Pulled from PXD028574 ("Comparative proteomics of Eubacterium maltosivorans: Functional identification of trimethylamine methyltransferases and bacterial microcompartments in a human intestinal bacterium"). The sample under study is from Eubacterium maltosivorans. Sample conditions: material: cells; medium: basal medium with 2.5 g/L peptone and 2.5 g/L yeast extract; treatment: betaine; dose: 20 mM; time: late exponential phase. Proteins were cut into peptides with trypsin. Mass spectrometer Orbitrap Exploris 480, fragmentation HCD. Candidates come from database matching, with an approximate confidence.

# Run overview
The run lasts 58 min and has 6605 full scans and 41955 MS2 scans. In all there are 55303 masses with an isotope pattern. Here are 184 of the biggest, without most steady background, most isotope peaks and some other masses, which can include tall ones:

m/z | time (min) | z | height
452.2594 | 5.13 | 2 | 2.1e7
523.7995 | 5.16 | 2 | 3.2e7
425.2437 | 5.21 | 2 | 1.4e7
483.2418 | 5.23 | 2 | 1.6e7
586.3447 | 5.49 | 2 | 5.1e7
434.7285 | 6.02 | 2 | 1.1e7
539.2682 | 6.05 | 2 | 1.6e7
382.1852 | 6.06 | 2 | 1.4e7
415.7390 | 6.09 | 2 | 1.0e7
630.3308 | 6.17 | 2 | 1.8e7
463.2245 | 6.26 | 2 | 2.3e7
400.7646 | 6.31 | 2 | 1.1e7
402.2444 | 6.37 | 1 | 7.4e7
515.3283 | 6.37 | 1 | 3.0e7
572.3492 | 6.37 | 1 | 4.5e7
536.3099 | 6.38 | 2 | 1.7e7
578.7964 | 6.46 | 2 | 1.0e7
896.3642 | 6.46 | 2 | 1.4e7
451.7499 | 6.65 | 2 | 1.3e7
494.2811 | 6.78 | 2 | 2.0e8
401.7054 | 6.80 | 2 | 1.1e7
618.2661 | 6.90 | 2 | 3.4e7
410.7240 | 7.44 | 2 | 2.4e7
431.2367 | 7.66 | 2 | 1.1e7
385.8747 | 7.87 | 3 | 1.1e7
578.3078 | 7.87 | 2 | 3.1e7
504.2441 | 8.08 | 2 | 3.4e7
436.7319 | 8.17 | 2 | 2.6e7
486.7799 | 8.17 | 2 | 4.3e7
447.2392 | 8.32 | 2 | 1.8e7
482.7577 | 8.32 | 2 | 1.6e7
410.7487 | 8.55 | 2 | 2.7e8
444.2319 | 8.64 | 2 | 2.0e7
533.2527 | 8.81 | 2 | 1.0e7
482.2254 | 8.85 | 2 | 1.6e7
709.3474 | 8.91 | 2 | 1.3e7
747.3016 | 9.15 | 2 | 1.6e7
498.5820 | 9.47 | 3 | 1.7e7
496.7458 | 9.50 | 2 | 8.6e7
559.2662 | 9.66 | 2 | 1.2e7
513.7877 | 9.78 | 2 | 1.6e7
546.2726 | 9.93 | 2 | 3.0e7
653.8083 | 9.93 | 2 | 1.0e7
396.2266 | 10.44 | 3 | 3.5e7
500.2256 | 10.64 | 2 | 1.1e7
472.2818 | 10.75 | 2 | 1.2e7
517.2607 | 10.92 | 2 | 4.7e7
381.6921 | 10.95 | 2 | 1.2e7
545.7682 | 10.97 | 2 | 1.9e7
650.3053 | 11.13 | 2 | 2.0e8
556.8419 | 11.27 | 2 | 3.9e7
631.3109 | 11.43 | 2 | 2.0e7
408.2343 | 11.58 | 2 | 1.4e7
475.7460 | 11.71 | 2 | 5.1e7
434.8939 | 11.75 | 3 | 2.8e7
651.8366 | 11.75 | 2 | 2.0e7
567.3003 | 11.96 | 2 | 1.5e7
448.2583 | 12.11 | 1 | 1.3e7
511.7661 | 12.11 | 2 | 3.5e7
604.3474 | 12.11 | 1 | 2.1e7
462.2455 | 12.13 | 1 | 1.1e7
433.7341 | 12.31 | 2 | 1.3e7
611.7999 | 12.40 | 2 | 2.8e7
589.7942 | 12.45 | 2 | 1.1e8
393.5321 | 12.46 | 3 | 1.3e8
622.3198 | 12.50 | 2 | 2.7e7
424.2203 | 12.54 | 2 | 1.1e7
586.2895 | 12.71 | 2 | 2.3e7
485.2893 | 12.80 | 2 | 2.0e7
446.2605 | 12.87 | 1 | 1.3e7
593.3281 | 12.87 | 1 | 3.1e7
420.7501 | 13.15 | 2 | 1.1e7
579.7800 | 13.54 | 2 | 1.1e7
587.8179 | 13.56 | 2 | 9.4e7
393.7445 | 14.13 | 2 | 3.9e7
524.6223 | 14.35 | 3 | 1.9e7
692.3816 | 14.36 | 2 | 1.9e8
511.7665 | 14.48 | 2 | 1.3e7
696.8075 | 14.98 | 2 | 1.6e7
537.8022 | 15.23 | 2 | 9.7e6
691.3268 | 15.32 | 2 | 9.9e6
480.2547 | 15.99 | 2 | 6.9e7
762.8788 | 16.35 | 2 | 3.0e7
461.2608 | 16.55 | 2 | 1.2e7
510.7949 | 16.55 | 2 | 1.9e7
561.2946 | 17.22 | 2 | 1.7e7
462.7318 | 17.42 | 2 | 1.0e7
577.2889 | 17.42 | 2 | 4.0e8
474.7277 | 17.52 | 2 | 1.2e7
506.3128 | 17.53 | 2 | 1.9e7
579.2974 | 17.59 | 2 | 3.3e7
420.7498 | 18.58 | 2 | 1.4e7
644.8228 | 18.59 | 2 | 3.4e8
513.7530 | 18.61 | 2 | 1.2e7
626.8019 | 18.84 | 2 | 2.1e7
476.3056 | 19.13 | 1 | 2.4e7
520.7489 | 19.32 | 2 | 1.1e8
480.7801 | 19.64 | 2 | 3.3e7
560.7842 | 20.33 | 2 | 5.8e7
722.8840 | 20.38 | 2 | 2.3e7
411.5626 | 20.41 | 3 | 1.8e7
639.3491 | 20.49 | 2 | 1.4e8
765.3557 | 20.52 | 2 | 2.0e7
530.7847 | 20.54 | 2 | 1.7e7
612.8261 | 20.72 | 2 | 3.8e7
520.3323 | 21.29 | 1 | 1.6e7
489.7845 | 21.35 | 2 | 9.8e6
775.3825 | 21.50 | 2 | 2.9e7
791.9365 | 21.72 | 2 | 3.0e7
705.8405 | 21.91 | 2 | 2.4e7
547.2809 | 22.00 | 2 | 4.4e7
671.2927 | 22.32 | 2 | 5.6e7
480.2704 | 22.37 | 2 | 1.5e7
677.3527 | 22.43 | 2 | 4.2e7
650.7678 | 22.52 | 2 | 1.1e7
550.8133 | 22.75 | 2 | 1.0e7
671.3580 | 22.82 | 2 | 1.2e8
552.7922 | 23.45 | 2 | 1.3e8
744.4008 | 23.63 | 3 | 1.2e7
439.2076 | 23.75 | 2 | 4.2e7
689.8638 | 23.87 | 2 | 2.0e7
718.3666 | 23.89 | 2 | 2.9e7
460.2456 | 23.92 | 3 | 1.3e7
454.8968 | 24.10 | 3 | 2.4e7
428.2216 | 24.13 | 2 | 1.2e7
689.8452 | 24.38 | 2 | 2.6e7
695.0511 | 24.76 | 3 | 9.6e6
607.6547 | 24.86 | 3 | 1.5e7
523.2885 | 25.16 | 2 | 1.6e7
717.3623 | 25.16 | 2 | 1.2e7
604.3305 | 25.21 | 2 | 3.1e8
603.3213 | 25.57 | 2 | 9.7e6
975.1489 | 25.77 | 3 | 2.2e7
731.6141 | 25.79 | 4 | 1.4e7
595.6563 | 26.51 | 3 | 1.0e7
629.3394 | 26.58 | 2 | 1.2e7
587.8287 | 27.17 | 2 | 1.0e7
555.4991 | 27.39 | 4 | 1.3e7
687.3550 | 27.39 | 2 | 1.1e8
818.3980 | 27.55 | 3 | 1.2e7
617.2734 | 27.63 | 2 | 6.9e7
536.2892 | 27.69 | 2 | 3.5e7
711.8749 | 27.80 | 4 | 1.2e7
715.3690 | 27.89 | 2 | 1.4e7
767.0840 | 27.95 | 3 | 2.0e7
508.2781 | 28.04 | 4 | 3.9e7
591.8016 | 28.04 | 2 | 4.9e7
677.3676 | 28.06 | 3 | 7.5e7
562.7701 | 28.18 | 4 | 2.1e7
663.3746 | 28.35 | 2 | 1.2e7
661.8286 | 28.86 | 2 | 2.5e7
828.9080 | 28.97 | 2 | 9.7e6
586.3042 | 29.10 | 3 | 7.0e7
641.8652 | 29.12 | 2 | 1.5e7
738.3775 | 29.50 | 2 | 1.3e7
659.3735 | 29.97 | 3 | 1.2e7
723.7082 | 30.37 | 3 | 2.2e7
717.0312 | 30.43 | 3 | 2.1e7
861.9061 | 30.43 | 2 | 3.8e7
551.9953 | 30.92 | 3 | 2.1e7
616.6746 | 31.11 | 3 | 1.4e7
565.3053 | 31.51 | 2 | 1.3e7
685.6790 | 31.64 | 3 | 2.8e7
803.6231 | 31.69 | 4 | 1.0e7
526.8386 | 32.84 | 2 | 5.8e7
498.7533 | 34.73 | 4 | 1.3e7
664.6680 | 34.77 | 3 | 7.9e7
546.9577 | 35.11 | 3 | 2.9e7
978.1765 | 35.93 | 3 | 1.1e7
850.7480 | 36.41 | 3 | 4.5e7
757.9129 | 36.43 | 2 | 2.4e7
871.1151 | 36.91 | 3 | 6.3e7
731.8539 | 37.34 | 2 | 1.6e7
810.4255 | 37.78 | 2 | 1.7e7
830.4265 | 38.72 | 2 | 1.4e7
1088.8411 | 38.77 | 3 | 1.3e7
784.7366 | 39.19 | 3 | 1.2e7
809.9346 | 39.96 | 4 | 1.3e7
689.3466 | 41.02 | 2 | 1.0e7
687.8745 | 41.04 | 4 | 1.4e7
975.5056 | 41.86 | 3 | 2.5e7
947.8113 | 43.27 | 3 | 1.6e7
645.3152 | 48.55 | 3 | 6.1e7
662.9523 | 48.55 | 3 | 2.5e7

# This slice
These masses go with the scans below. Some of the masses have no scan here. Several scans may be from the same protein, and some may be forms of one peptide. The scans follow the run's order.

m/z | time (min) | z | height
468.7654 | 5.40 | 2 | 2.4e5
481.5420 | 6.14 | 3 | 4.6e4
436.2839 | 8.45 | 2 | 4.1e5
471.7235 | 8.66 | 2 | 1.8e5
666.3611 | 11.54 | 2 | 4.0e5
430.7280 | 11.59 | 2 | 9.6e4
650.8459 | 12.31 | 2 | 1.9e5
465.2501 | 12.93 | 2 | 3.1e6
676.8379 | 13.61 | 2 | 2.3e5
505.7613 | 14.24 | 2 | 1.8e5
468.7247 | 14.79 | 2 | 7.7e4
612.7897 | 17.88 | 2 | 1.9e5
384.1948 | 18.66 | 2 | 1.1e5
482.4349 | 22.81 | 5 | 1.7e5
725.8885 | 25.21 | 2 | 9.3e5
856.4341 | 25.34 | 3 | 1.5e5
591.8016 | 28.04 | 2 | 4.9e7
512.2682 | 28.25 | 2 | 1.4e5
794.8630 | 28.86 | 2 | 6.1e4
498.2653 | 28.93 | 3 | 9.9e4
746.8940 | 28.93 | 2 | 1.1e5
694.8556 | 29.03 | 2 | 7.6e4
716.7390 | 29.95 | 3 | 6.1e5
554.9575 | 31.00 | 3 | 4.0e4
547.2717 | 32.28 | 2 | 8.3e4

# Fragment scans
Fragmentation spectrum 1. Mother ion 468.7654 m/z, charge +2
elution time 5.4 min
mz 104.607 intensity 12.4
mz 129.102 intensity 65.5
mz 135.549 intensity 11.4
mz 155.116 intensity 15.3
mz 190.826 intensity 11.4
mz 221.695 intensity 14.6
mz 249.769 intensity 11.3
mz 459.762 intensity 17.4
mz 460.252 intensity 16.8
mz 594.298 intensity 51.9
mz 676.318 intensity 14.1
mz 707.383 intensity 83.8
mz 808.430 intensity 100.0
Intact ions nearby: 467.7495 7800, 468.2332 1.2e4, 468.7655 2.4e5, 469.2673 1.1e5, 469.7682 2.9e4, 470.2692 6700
Hits:
1. KTLAQGYR - good, 90%
Source protein: 3-isopropylmalate dehydrogenase (leuB, A0A4P9C698)
What each peak is: 459.762 (prec-H2O++); 460.252 (prec-NH3++); 594.298 (y5); 707.383 (y6); 808.430 (y7)

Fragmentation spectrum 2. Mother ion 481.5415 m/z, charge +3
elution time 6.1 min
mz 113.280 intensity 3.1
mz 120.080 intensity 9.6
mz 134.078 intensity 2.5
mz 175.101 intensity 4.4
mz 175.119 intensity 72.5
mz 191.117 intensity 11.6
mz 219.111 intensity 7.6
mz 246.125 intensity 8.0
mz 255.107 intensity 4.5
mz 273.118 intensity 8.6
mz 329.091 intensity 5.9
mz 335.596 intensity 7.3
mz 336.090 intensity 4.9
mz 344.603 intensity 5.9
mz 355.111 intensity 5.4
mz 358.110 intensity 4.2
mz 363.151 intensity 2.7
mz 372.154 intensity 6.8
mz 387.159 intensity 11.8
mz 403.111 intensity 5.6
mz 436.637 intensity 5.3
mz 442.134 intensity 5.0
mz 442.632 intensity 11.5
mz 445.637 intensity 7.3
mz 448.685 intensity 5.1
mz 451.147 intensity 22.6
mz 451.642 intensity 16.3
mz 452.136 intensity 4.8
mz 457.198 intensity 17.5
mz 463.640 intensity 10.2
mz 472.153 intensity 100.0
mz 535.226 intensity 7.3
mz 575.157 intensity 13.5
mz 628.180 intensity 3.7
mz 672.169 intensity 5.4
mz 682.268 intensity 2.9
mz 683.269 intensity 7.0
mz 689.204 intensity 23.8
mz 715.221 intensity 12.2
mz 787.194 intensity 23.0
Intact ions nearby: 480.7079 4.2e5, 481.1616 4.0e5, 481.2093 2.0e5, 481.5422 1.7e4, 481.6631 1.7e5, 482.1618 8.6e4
Hits: no reliable match

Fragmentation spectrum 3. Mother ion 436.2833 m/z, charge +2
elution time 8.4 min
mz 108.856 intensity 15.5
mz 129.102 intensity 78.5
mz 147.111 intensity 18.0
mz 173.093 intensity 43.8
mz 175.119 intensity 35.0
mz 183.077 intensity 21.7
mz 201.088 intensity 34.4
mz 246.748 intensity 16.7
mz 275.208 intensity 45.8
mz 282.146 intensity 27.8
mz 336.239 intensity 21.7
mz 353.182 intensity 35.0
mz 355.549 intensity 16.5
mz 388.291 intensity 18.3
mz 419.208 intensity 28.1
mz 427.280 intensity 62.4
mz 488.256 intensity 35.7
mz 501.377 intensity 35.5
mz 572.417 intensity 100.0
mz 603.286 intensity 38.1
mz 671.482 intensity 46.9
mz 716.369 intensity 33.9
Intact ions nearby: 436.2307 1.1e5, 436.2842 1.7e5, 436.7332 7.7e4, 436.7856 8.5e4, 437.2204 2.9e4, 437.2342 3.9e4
Hits:
1. EAVALIKK - firm, 99%
Source protein: DUF3842 domain-containing protein (CPZ25_018730, A0A4P9CEU5)
What each peak is: 129.102 (y1-H2O); 147.111 (y1); 173.093 (a2); 183.077 (b2-H2O); 201.088 (b2); 275.208 (y2); 282.146 (b3-H2O); 336.239 (y6++); 353.182 (b4-H2O); 388.291 (y3); 427.280 (prec-H2O++); 501.377 (y4); 572.417 (y5); 671.482 (y6)

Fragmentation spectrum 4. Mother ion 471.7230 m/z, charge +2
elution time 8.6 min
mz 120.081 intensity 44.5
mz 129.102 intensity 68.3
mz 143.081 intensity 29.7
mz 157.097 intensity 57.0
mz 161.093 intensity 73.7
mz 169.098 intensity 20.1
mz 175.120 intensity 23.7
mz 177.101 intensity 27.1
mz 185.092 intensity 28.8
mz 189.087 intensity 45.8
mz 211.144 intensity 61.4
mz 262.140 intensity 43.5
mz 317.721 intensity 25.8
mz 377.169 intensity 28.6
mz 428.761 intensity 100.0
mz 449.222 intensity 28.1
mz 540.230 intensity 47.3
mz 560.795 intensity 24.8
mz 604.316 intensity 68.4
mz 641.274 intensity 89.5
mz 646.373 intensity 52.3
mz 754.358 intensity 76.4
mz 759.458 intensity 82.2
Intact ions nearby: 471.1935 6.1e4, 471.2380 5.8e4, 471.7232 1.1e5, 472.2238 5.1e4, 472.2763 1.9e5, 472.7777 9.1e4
Hits:
1. TSLTYDDK - firm, 99%
Source protein: Asp23/Gls24 family envelope stress response protein (CPZ25_015340, A0A4P9CAY8)
What each peak is: 129.102 (y1-H2O); 161.093 (a2); 189.087 (b2); 262.140 (y2); 377.169 (y3); 540.230 (y4); 641.274 (y5); 754.358 (y6)

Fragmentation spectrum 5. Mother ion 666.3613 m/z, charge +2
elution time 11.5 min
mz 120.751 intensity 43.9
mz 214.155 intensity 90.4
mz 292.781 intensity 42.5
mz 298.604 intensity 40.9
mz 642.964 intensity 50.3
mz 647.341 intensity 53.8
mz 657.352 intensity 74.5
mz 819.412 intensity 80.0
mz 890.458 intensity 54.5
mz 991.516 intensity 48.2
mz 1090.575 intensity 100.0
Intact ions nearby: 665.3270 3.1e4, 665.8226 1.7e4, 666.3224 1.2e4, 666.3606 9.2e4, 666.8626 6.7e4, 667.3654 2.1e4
Hits:
1. QIVTATADGAVASK - good, 90%
Source protein: Thioredoxin reductase (trxB, A0A4P9CAV6)
What each peak is: 214.155 (a2); 647.341 (y7); 657.352 (prec-H2O++); 819.412 (y9); 890.458 (y10); 991.516 (y11); 1090.575 (y12)

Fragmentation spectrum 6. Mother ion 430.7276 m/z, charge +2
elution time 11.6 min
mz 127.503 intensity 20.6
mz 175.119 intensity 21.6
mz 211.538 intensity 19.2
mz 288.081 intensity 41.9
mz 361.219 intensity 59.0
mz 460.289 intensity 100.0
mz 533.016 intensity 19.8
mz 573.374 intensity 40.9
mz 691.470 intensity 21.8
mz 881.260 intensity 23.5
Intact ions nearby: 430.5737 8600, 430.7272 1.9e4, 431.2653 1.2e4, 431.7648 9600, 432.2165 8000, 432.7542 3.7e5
Hits:
1. DGDIVSVR - firm, 99%
Source protein: Phosphate propanoyltransferase (CPZ25_020025, A0A4P9CCT2)
What each peak is: 175.119 (y1); 288.081 (b3); 361.219 (y3); 460.289 (y4); 573.374 (y5)

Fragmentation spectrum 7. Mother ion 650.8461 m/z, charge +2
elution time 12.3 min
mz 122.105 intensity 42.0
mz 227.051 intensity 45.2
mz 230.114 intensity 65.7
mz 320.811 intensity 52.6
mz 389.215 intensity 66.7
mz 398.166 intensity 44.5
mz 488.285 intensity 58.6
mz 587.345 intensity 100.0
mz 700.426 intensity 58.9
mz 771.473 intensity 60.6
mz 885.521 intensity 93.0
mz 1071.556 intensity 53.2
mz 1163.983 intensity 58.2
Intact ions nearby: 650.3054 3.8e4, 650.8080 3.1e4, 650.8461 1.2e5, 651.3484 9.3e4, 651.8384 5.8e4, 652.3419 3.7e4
Hits:
1. GATGENAIVVNAGK - firm, 99%
Source protein: DUF3842 domain-containing protein (CPZ25_018730, A0A4P9CEU5)
What each peak is: 230.114 (b3); 389.215 (y4); 398.166 (b5-H2O); 488.285 (y5); 587.345 (y6); 700.426 (y7); 771.473 (y8); 885.521 (y9)

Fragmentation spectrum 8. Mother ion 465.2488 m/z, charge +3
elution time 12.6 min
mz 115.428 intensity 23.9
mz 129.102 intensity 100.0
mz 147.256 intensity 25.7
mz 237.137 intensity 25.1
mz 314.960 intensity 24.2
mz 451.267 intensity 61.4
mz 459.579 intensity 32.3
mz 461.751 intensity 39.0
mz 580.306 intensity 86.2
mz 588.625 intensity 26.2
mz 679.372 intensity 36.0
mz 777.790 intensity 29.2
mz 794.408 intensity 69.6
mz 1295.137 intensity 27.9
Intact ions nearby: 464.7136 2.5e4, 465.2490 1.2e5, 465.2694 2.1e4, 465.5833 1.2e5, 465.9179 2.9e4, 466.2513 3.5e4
Hits:
1. KVDEKDVEYLR - firm, 99%
Source protein: FAD-binding oxidoreductase (CPZ25_002245, A0A4P9C684)
What each peak is: 451.267 (y3); 459.579 (prec-NH3+++); 461.751 (y7++); 580.306 (y4); 679.372 (y5); 794.408 (y6)

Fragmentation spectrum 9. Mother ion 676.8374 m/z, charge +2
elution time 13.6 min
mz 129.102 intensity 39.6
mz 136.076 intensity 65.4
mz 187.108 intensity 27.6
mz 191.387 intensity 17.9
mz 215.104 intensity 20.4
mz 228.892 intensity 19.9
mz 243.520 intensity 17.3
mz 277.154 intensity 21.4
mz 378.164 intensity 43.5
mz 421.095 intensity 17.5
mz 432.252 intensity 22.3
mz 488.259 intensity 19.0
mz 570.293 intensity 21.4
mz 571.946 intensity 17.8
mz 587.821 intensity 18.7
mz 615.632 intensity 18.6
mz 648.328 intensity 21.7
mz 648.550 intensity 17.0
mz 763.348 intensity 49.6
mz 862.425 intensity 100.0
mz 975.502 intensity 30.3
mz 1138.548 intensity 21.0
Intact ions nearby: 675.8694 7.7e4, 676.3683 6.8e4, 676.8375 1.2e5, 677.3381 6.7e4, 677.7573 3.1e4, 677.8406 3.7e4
Hits:
1. DVYIVDTDERK - firm, 99%
Source protein: FAD-binding oxidoreductase (CPZ25_002245, A0A4P9C684)
What each peak is: 129.102 (y1-H2O); 136.076 (immonium Y); 187.108 (a2); 215.104 (b2); 277.154 (int. YI); 378.164 (b3); 432.252 (y3); 488.259 (y8++); 648.328 (y5); 763.348 (y6); 862.425 (y7); 975.502 (y8)

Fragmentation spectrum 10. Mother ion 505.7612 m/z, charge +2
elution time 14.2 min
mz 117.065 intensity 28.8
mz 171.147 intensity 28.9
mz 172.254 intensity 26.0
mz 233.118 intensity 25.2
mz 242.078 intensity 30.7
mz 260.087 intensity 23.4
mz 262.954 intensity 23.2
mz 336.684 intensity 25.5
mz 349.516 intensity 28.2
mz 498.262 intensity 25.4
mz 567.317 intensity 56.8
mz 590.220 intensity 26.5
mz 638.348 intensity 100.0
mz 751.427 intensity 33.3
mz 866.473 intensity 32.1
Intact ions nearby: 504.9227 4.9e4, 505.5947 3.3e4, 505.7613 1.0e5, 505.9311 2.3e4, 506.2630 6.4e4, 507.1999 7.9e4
Hits:
1. GSDLAGYTVK - good, 90%
Source protein: Ion-translocating oxidoreductase complex subunit G (rnfG, A0A4P9C5Q7)
What each peak is: 117.065 (a2); 242.078 (b3-H2O); 260.087 (b3); 567.317 (y5); 638.348 (y6); 751.427 (y7); 866.473 (y8)

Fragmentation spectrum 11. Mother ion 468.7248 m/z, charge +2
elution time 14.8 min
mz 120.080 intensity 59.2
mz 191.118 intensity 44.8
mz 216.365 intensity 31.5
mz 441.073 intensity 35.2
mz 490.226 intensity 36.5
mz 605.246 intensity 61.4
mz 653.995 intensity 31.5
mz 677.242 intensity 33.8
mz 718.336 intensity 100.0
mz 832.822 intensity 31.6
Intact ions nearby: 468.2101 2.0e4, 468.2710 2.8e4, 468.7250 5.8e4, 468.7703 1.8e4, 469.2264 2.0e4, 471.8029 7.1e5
Hits:
1. AFLDEADR - good, 90%
Source protein: Aspartate aminotransferase (CPZ25_001700, A0A4P9C666)
What each peak is: 120.080 (immonium F); 191.118 (a2); 490.226 (y4); 605.246 (y5); 718.336 (y6)

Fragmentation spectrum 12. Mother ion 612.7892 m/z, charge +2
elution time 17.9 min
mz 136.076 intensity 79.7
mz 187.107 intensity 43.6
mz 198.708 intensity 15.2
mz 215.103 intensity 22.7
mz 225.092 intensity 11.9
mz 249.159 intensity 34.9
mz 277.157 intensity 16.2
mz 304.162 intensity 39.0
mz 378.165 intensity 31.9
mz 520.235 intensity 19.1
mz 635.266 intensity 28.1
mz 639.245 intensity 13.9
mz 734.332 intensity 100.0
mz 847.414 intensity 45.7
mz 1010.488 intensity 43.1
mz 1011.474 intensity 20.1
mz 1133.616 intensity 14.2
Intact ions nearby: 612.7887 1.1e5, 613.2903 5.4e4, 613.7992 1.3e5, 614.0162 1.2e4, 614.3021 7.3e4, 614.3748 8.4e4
Relative to scan 9, the neutral mass is about 128.10 Da lighter. The peaks in common include scan 9's b2 and b3. Moved by the same mass: scan 9's y3 to 304.162 (y2 here), y5 to 520.235 (y4 here), y6 to 635.266 (y5 here), y7 to 734.332 (y6 here), y8 to 847.414 (y7 here).
Hits:
1. DVYIVDTDER - firm, 99%
Source protein: FAD-binding oxidoreductase (CPZ25_002245, A0A4P9C684)
What each peak is: 136.076 (immonium Y); 187.107 (a2); 215.103 (b2); 249.159 (int. YI-CO); 277.157 (int. YI); 304.162 (y2); 378.165 (b3); 520.235 (y4); 635.266 (y5); 734.332 (y6); 847.414 (y7); 1010.488 (y8)

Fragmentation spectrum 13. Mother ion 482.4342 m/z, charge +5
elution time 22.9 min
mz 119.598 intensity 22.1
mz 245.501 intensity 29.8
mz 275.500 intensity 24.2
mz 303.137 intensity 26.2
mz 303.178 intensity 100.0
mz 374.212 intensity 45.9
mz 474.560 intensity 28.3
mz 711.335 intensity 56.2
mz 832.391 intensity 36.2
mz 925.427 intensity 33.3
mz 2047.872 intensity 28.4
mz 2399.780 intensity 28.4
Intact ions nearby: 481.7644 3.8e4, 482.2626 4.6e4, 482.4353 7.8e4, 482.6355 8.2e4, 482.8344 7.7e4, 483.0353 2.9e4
Hits:
1. VGDKHKMEMHIDIEEGNAAGAR - tentative, 60%
2. something unlisted - tentative, 40%
Source protein: Phosphate propanoyltransferase (CPZ25_020025, A0A4P9CCT2), if the peptide is right
What each peak is: 303.178 (y3); 374.212 (y4); 474.560 (b12+++); 711.335 (b12++); 832.391 (b14++); 925.427 (b16++)

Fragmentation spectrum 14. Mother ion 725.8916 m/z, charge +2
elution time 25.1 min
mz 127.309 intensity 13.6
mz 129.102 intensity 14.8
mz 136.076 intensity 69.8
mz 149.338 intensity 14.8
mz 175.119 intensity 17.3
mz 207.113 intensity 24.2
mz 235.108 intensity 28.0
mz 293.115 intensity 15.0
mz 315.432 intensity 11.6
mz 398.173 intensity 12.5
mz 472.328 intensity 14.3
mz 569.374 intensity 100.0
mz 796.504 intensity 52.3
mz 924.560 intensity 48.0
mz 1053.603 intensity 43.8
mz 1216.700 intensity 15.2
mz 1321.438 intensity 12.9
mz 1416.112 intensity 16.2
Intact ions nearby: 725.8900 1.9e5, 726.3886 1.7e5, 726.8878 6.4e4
Hits:
1. YAYEQNIPVVVR - good, 90%
Source protein: FAD-binding oxidoreductase (CPZ25_002245, A0A4P9C684)
What each peak is: 136.076 (immonium Y); 175.119 (y1); 207.113 (a2); 235.108 (b2); 293.115 (int. YE); 398.173 (b3); 472.328 (y4); 569.374 (y5); 796.504 (y7); 924.560 (y8); 1053.603 (y9)

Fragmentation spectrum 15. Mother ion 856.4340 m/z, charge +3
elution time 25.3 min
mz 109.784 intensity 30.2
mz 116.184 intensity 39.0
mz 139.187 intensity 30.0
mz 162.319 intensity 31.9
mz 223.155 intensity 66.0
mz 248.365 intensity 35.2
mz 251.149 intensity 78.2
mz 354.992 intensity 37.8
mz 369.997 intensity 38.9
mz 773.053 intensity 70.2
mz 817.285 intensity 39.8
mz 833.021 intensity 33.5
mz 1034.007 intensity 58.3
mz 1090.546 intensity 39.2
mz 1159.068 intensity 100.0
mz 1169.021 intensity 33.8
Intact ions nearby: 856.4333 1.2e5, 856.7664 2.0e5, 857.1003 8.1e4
Hits:
1. HIHLSTEEGANYNLKDGDIVSVR - tentative, 60%
2. something unlisted - tentative, 40%
Source protein: Phosphate propanoyltransferase (CPZ25_020025, A0A4P9CCT2), if the peptide is right
What each peak is: 223.155 (a2); 251.149 (b2); 773.053 (y21+++); 1034.007 (y19++); 1090.546 (y20++); 1159.068 (y21++)

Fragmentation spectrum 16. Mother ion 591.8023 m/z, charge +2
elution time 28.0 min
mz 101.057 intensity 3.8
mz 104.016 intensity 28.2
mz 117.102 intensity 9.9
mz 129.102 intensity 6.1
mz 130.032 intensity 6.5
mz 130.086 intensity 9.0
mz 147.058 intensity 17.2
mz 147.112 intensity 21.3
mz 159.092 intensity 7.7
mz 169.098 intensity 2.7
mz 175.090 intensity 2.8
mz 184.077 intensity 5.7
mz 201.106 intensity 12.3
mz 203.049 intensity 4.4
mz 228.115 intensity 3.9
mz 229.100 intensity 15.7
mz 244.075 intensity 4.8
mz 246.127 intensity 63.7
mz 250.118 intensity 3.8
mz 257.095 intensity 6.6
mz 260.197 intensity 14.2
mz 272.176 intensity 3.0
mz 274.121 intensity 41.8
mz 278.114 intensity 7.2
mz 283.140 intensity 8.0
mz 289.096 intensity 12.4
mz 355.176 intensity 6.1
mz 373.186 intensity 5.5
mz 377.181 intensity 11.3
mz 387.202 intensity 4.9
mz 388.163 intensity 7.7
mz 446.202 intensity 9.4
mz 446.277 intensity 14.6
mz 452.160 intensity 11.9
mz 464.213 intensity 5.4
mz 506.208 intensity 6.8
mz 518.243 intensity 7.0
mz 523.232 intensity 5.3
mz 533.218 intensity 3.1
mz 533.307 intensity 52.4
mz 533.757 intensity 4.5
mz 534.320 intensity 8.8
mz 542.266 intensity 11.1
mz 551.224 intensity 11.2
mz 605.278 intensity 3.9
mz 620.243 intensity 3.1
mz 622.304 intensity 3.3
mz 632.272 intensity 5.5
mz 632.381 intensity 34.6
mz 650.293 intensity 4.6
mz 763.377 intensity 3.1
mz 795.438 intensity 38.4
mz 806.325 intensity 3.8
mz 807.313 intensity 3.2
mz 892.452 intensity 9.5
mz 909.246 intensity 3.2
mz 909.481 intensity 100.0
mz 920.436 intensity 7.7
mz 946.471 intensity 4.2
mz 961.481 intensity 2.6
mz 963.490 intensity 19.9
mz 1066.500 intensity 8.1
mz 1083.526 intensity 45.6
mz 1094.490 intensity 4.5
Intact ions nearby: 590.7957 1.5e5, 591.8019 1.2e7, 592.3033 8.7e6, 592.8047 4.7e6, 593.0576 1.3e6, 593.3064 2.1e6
Hits:
1. VC(pam)NYVSWIK - good, 90%
Source protein: Serine protease 1 (PRSS1, P00760, Bos taurus), a common contaminant
What each peak is: 129.102 (y1-H2O); 130.086 (y1-NH3); 147.112 (y1); 159.092 (immonium W); 246.127 (a2); 250.118 (int. NY-CO); 260.197 (y2); 274.121 (b2); 278.114 (int. NY); 289.096 (int. C(pam)N); 355.176 (int. VSW-H2O); 373.186 (int. VSW); 377.181 (int. NYV); 387.202 (int. SWI); 388.163 (b3); 446.277 (y3); 452.160 (int. C(pam)NY); 464.213 (int. NYVS); 523.232 (a4); 533.218 (b4-H2O); 533.307 (y4); 533.757 (y8-NH3++); 542.266 (y8++); 551.224 (b4); 622.304 (a5); 632.381 (y5); 650.293 (b5); 795.438 (y6); 892.452 (y7-NH3); 909.481 (y7); 1066.500 (y8-NH3); 1083.526 (y8)

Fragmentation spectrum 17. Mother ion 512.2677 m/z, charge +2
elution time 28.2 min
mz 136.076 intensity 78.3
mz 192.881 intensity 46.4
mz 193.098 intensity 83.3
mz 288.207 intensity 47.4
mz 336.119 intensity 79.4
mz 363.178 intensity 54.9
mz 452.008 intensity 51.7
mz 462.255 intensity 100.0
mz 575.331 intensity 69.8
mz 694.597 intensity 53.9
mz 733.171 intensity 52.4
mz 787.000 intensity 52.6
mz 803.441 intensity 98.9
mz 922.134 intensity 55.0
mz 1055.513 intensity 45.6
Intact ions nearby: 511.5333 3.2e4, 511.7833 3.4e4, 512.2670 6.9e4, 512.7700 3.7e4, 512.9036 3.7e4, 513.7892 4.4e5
Hits:
1. GYDLLVMGR - firm, 99%
Source protein: Carbon monoxide dehydrogenase (CPZ25_018675, A0A4P9CET5)
What each peak is: 136.076 (immonium Y); 193.098 (a2); 336.119 (b3); 363.178 (y3); 462.255 (y4); 575.331 (y5); 803.441 (y7)

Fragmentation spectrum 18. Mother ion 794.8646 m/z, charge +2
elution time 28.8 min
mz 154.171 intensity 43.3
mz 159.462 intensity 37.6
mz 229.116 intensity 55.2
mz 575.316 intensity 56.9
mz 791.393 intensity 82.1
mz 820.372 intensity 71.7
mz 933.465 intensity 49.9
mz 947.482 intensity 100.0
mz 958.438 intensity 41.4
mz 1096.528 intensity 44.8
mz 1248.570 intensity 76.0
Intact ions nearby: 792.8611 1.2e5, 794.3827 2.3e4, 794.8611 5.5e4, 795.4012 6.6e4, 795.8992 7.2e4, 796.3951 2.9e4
Hits:
1. YAEEYLAELC(pam)ADK - speculative, 35%
2. something unlisted - fair, 65%
Source protein: Thioredoxin reductase (trxB, A0A4P9CAV6), if the peptide is right
What each peak is: 820.372 (y7); 933.465 (y8); 1096.528 (y9)

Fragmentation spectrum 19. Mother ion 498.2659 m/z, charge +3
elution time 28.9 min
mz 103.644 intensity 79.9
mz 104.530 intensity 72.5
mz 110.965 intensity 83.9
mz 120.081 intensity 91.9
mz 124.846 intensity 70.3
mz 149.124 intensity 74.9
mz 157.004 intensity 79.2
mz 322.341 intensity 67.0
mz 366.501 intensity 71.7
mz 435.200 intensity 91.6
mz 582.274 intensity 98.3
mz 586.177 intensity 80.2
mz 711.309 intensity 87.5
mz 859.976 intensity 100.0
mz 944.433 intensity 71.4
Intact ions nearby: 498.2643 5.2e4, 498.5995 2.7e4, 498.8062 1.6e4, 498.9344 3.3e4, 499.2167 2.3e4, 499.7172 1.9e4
Hits:
1. SKAIPTAIEFMER - good, 85%
2. something unlisted - speculative, 15%
Source protein: FAD-binding oxidoreductase (CPZ25_002245, A0A4P9C684)
What each peak is: 120.081 (immonium F); 435.200 (y3); 582.274 (y4); 711.309 (y5)

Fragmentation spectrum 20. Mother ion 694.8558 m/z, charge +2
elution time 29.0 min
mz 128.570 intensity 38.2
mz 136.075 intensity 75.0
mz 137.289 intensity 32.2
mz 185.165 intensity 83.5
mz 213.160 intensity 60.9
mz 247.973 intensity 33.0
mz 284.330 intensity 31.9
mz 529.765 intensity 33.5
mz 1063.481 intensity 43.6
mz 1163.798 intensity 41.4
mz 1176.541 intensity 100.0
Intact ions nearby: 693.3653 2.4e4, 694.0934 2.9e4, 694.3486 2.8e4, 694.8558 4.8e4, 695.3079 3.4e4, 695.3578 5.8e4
Hits:
1. IVIDSEWELER - tentative, 60%
2. something unlisted - tentative, 40%
Source protein: Diaminopimelate decarboxylase (lysA, A0A2A5TG54), if the peptide is right
What each peak is: 185.165 (a2); 213.160 (b2); 1063.481 (y8); 1176.541 (y9)

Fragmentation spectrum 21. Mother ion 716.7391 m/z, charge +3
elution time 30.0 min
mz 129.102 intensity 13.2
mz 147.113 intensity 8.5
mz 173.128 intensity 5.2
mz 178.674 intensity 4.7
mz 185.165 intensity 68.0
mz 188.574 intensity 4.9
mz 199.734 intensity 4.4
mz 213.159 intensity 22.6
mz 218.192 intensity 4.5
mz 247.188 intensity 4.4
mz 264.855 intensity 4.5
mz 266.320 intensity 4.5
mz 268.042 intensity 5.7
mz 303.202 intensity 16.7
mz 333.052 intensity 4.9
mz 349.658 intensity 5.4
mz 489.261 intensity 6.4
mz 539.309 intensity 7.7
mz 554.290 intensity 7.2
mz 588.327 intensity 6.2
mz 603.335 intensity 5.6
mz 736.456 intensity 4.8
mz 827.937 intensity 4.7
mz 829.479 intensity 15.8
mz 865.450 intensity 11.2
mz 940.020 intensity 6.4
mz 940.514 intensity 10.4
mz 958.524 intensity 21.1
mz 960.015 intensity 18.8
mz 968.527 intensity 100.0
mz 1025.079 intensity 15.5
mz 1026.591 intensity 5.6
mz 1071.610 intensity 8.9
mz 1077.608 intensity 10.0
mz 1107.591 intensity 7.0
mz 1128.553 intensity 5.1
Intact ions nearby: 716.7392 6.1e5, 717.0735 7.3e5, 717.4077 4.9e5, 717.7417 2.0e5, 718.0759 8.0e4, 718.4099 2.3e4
Hits:
1. VLGPVRPETQLELNIADGVK - good, 90%
Source protein: Phosphate propanoyltransferase (CPZ25_020025, A0A4P9CCT2)
What each peak is: 129.102 (y1-H2O); 147.113 (y1); 185.165 (a2); 213.159 (b2); 303.202 (y3); 489.261 (y5); 539.309 (b10++); 829.479 (y8); 940.020 (y17++); 940.514 (y9-H2O); 958.524 (y9); 960.015 (y18-NH3++); 968.527 (y18++); 1025.079 (y19++); 1071.610 (y10); 1077.608 (b10)

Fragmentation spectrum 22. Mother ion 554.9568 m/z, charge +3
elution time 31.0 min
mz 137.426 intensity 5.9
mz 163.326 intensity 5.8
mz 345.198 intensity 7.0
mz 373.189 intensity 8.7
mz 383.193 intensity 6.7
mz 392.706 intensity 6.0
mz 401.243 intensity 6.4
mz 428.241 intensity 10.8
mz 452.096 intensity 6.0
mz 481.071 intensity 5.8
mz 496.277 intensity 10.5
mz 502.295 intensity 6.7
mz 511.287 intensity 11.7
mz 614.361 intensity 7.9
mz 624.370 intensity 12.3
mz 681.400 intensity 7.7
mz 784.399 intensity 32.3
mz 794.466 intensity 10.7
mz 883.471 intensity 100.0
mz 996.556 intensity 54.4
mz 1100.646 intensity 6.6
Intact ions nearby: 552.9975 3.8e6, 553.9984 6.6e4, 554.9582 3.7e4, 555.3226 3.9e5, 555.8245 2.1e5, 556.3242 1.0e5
Hits: none found

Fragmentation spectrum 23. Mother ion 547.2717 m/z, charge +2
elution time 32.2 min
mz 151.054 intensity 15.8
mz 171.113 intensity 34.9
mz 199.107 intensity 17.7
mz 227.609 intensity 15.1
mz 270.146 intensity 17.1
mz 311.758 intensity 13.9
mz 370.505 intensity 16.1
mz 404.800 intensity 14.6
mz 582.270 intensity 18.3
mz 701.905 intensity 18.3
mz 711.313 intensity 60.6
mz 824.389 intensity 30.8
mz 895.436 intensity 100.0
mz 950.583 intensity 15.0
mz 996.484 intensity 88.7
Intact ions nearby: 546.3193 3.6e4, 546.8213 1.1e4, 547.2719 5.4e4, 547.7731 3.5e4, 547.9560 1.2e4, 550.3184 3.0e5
Hits:
1. PTAIEFMER - firm, 99%
Source protein: FAD-binding oxidoreductase (CPZ25_002245, A0A4P9C684)
What each peak is: 171.113 (a2); 199.107 (b2); 270.146 (b3); 582.270 (y4); 711.313 (y5); 824.389 (y6); 895.436 (y7); 996.484 (y8)

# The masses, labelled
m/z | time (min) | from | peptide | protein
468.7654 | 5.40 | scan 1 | KTLAQGYR | leuB
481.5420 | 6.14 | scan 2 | unknown | -
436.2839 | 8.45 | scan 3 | EAVALIKK | DUF3842 domain-containing protein (A0A4P9CEU5)
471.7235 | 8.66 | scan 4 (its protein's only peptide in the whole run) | TSLTYDDK | Asp23/Gls24 family envelope stress response protein (A0A4P9CAY8) (rests on one peptide)
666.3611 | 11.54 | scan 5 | QIVTATADGAVASK | trxB
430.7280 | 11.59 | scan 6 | DGDIVSVR | Phosphate propanoyltransferase (A0A4P9CCT2)
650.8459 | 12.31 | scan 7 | GATGENAIVVNAGK | DUF3842 domain-containing protein (A0A4P9CEU5)
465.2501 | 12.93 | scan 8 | KVDEKDVEYLR | FAD-binding oxidoreductase (A0A4P9C684)
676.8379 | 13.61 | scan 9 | DVYIVDTDERK | FAD-binding oxidoreductase (A0A4P9C684)
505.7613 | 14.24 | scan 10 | GSDLAGYTVK | rnfG
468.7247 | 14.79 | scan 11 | AFLDEADR | Aspartate aminotransferase (A0A4P9C666)
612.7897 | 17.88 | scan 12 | DVYIVDTDER | FAD-binding oxidoreductase (A0A4P9C684)
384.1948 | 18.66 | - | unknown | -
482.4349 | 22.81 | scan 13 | VGDKHKMEMHIDIEEGNAAGAR (uncertain) | Phosphate propanoyltransferase (A0A4P9CCT2), if the peptide is right
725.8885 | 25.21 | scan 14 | YAYEQNIPVVVR | FAD-binding oxidoreductase (A0A4P9C684)
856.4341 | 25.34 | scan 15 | HIHLSTEEGANYNLKDGDIVSVR (uncertain) | Phosphate propanoyltransferase (A0A4P9CCT2), if the peptide is right
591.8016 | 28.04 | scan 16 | VC(pam)NYVSWIK | PRSS1 of Bos taurus, a contaminant
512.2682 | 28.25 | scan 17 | GYDLLVMGR | Carbon monoxide dehydrogenase (A0A4P9CET5)
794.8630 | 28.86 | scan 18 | YAEEYLAELC(pam)ADK (only a guess) | trxB, if the peptide is right
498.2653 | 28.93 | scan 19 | SKAIPTAIEFMER | FAD-binding oxidoreductase (A0A4P9C684)
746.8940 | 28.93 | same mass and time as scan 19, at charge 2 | SKAIPTAIEFMER | FAD-binding oxidoreductase (A0A4P9C684)
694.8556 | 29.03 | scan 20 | IVIDSEWELER (uncertain) | lysA, if the peptide is right
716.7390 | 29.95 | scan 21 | VLGPVRPETQLELNIADGVK | Phosphate propanoyltransferase (A0A4P9CCT2)
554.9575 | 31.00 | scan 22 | unknown | -
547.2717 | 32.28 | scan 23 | PTAIEFMER | FAD-binding oxidoreductase (A0A4P9C684)

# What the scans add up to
- Scans 3 and 7: 2 peptides of DUF3842 domain-containing protein (CPZ25_018730, A0A4P9CEU5). These scans cover residues 52-65 and 126-133 of its 137 residues.
- Scans 6 and 21: 2 peptides of Phosphate propanoyltransferase (CPZ25_020025, A0A4P9CCT2). These scans cover residues 63-82 and 138-145 of its 219 residues. Scans 13 and 15 may belong here too.
- Scans 8, 9, 12, 14, 19 and 23: 6 peptides of FAD-binding oxidoreductase (CPZ25_002245, A0A4P9C684). These scans cover residues 5-15, 63-74, 246-258 and 311-321 of its 466 residues.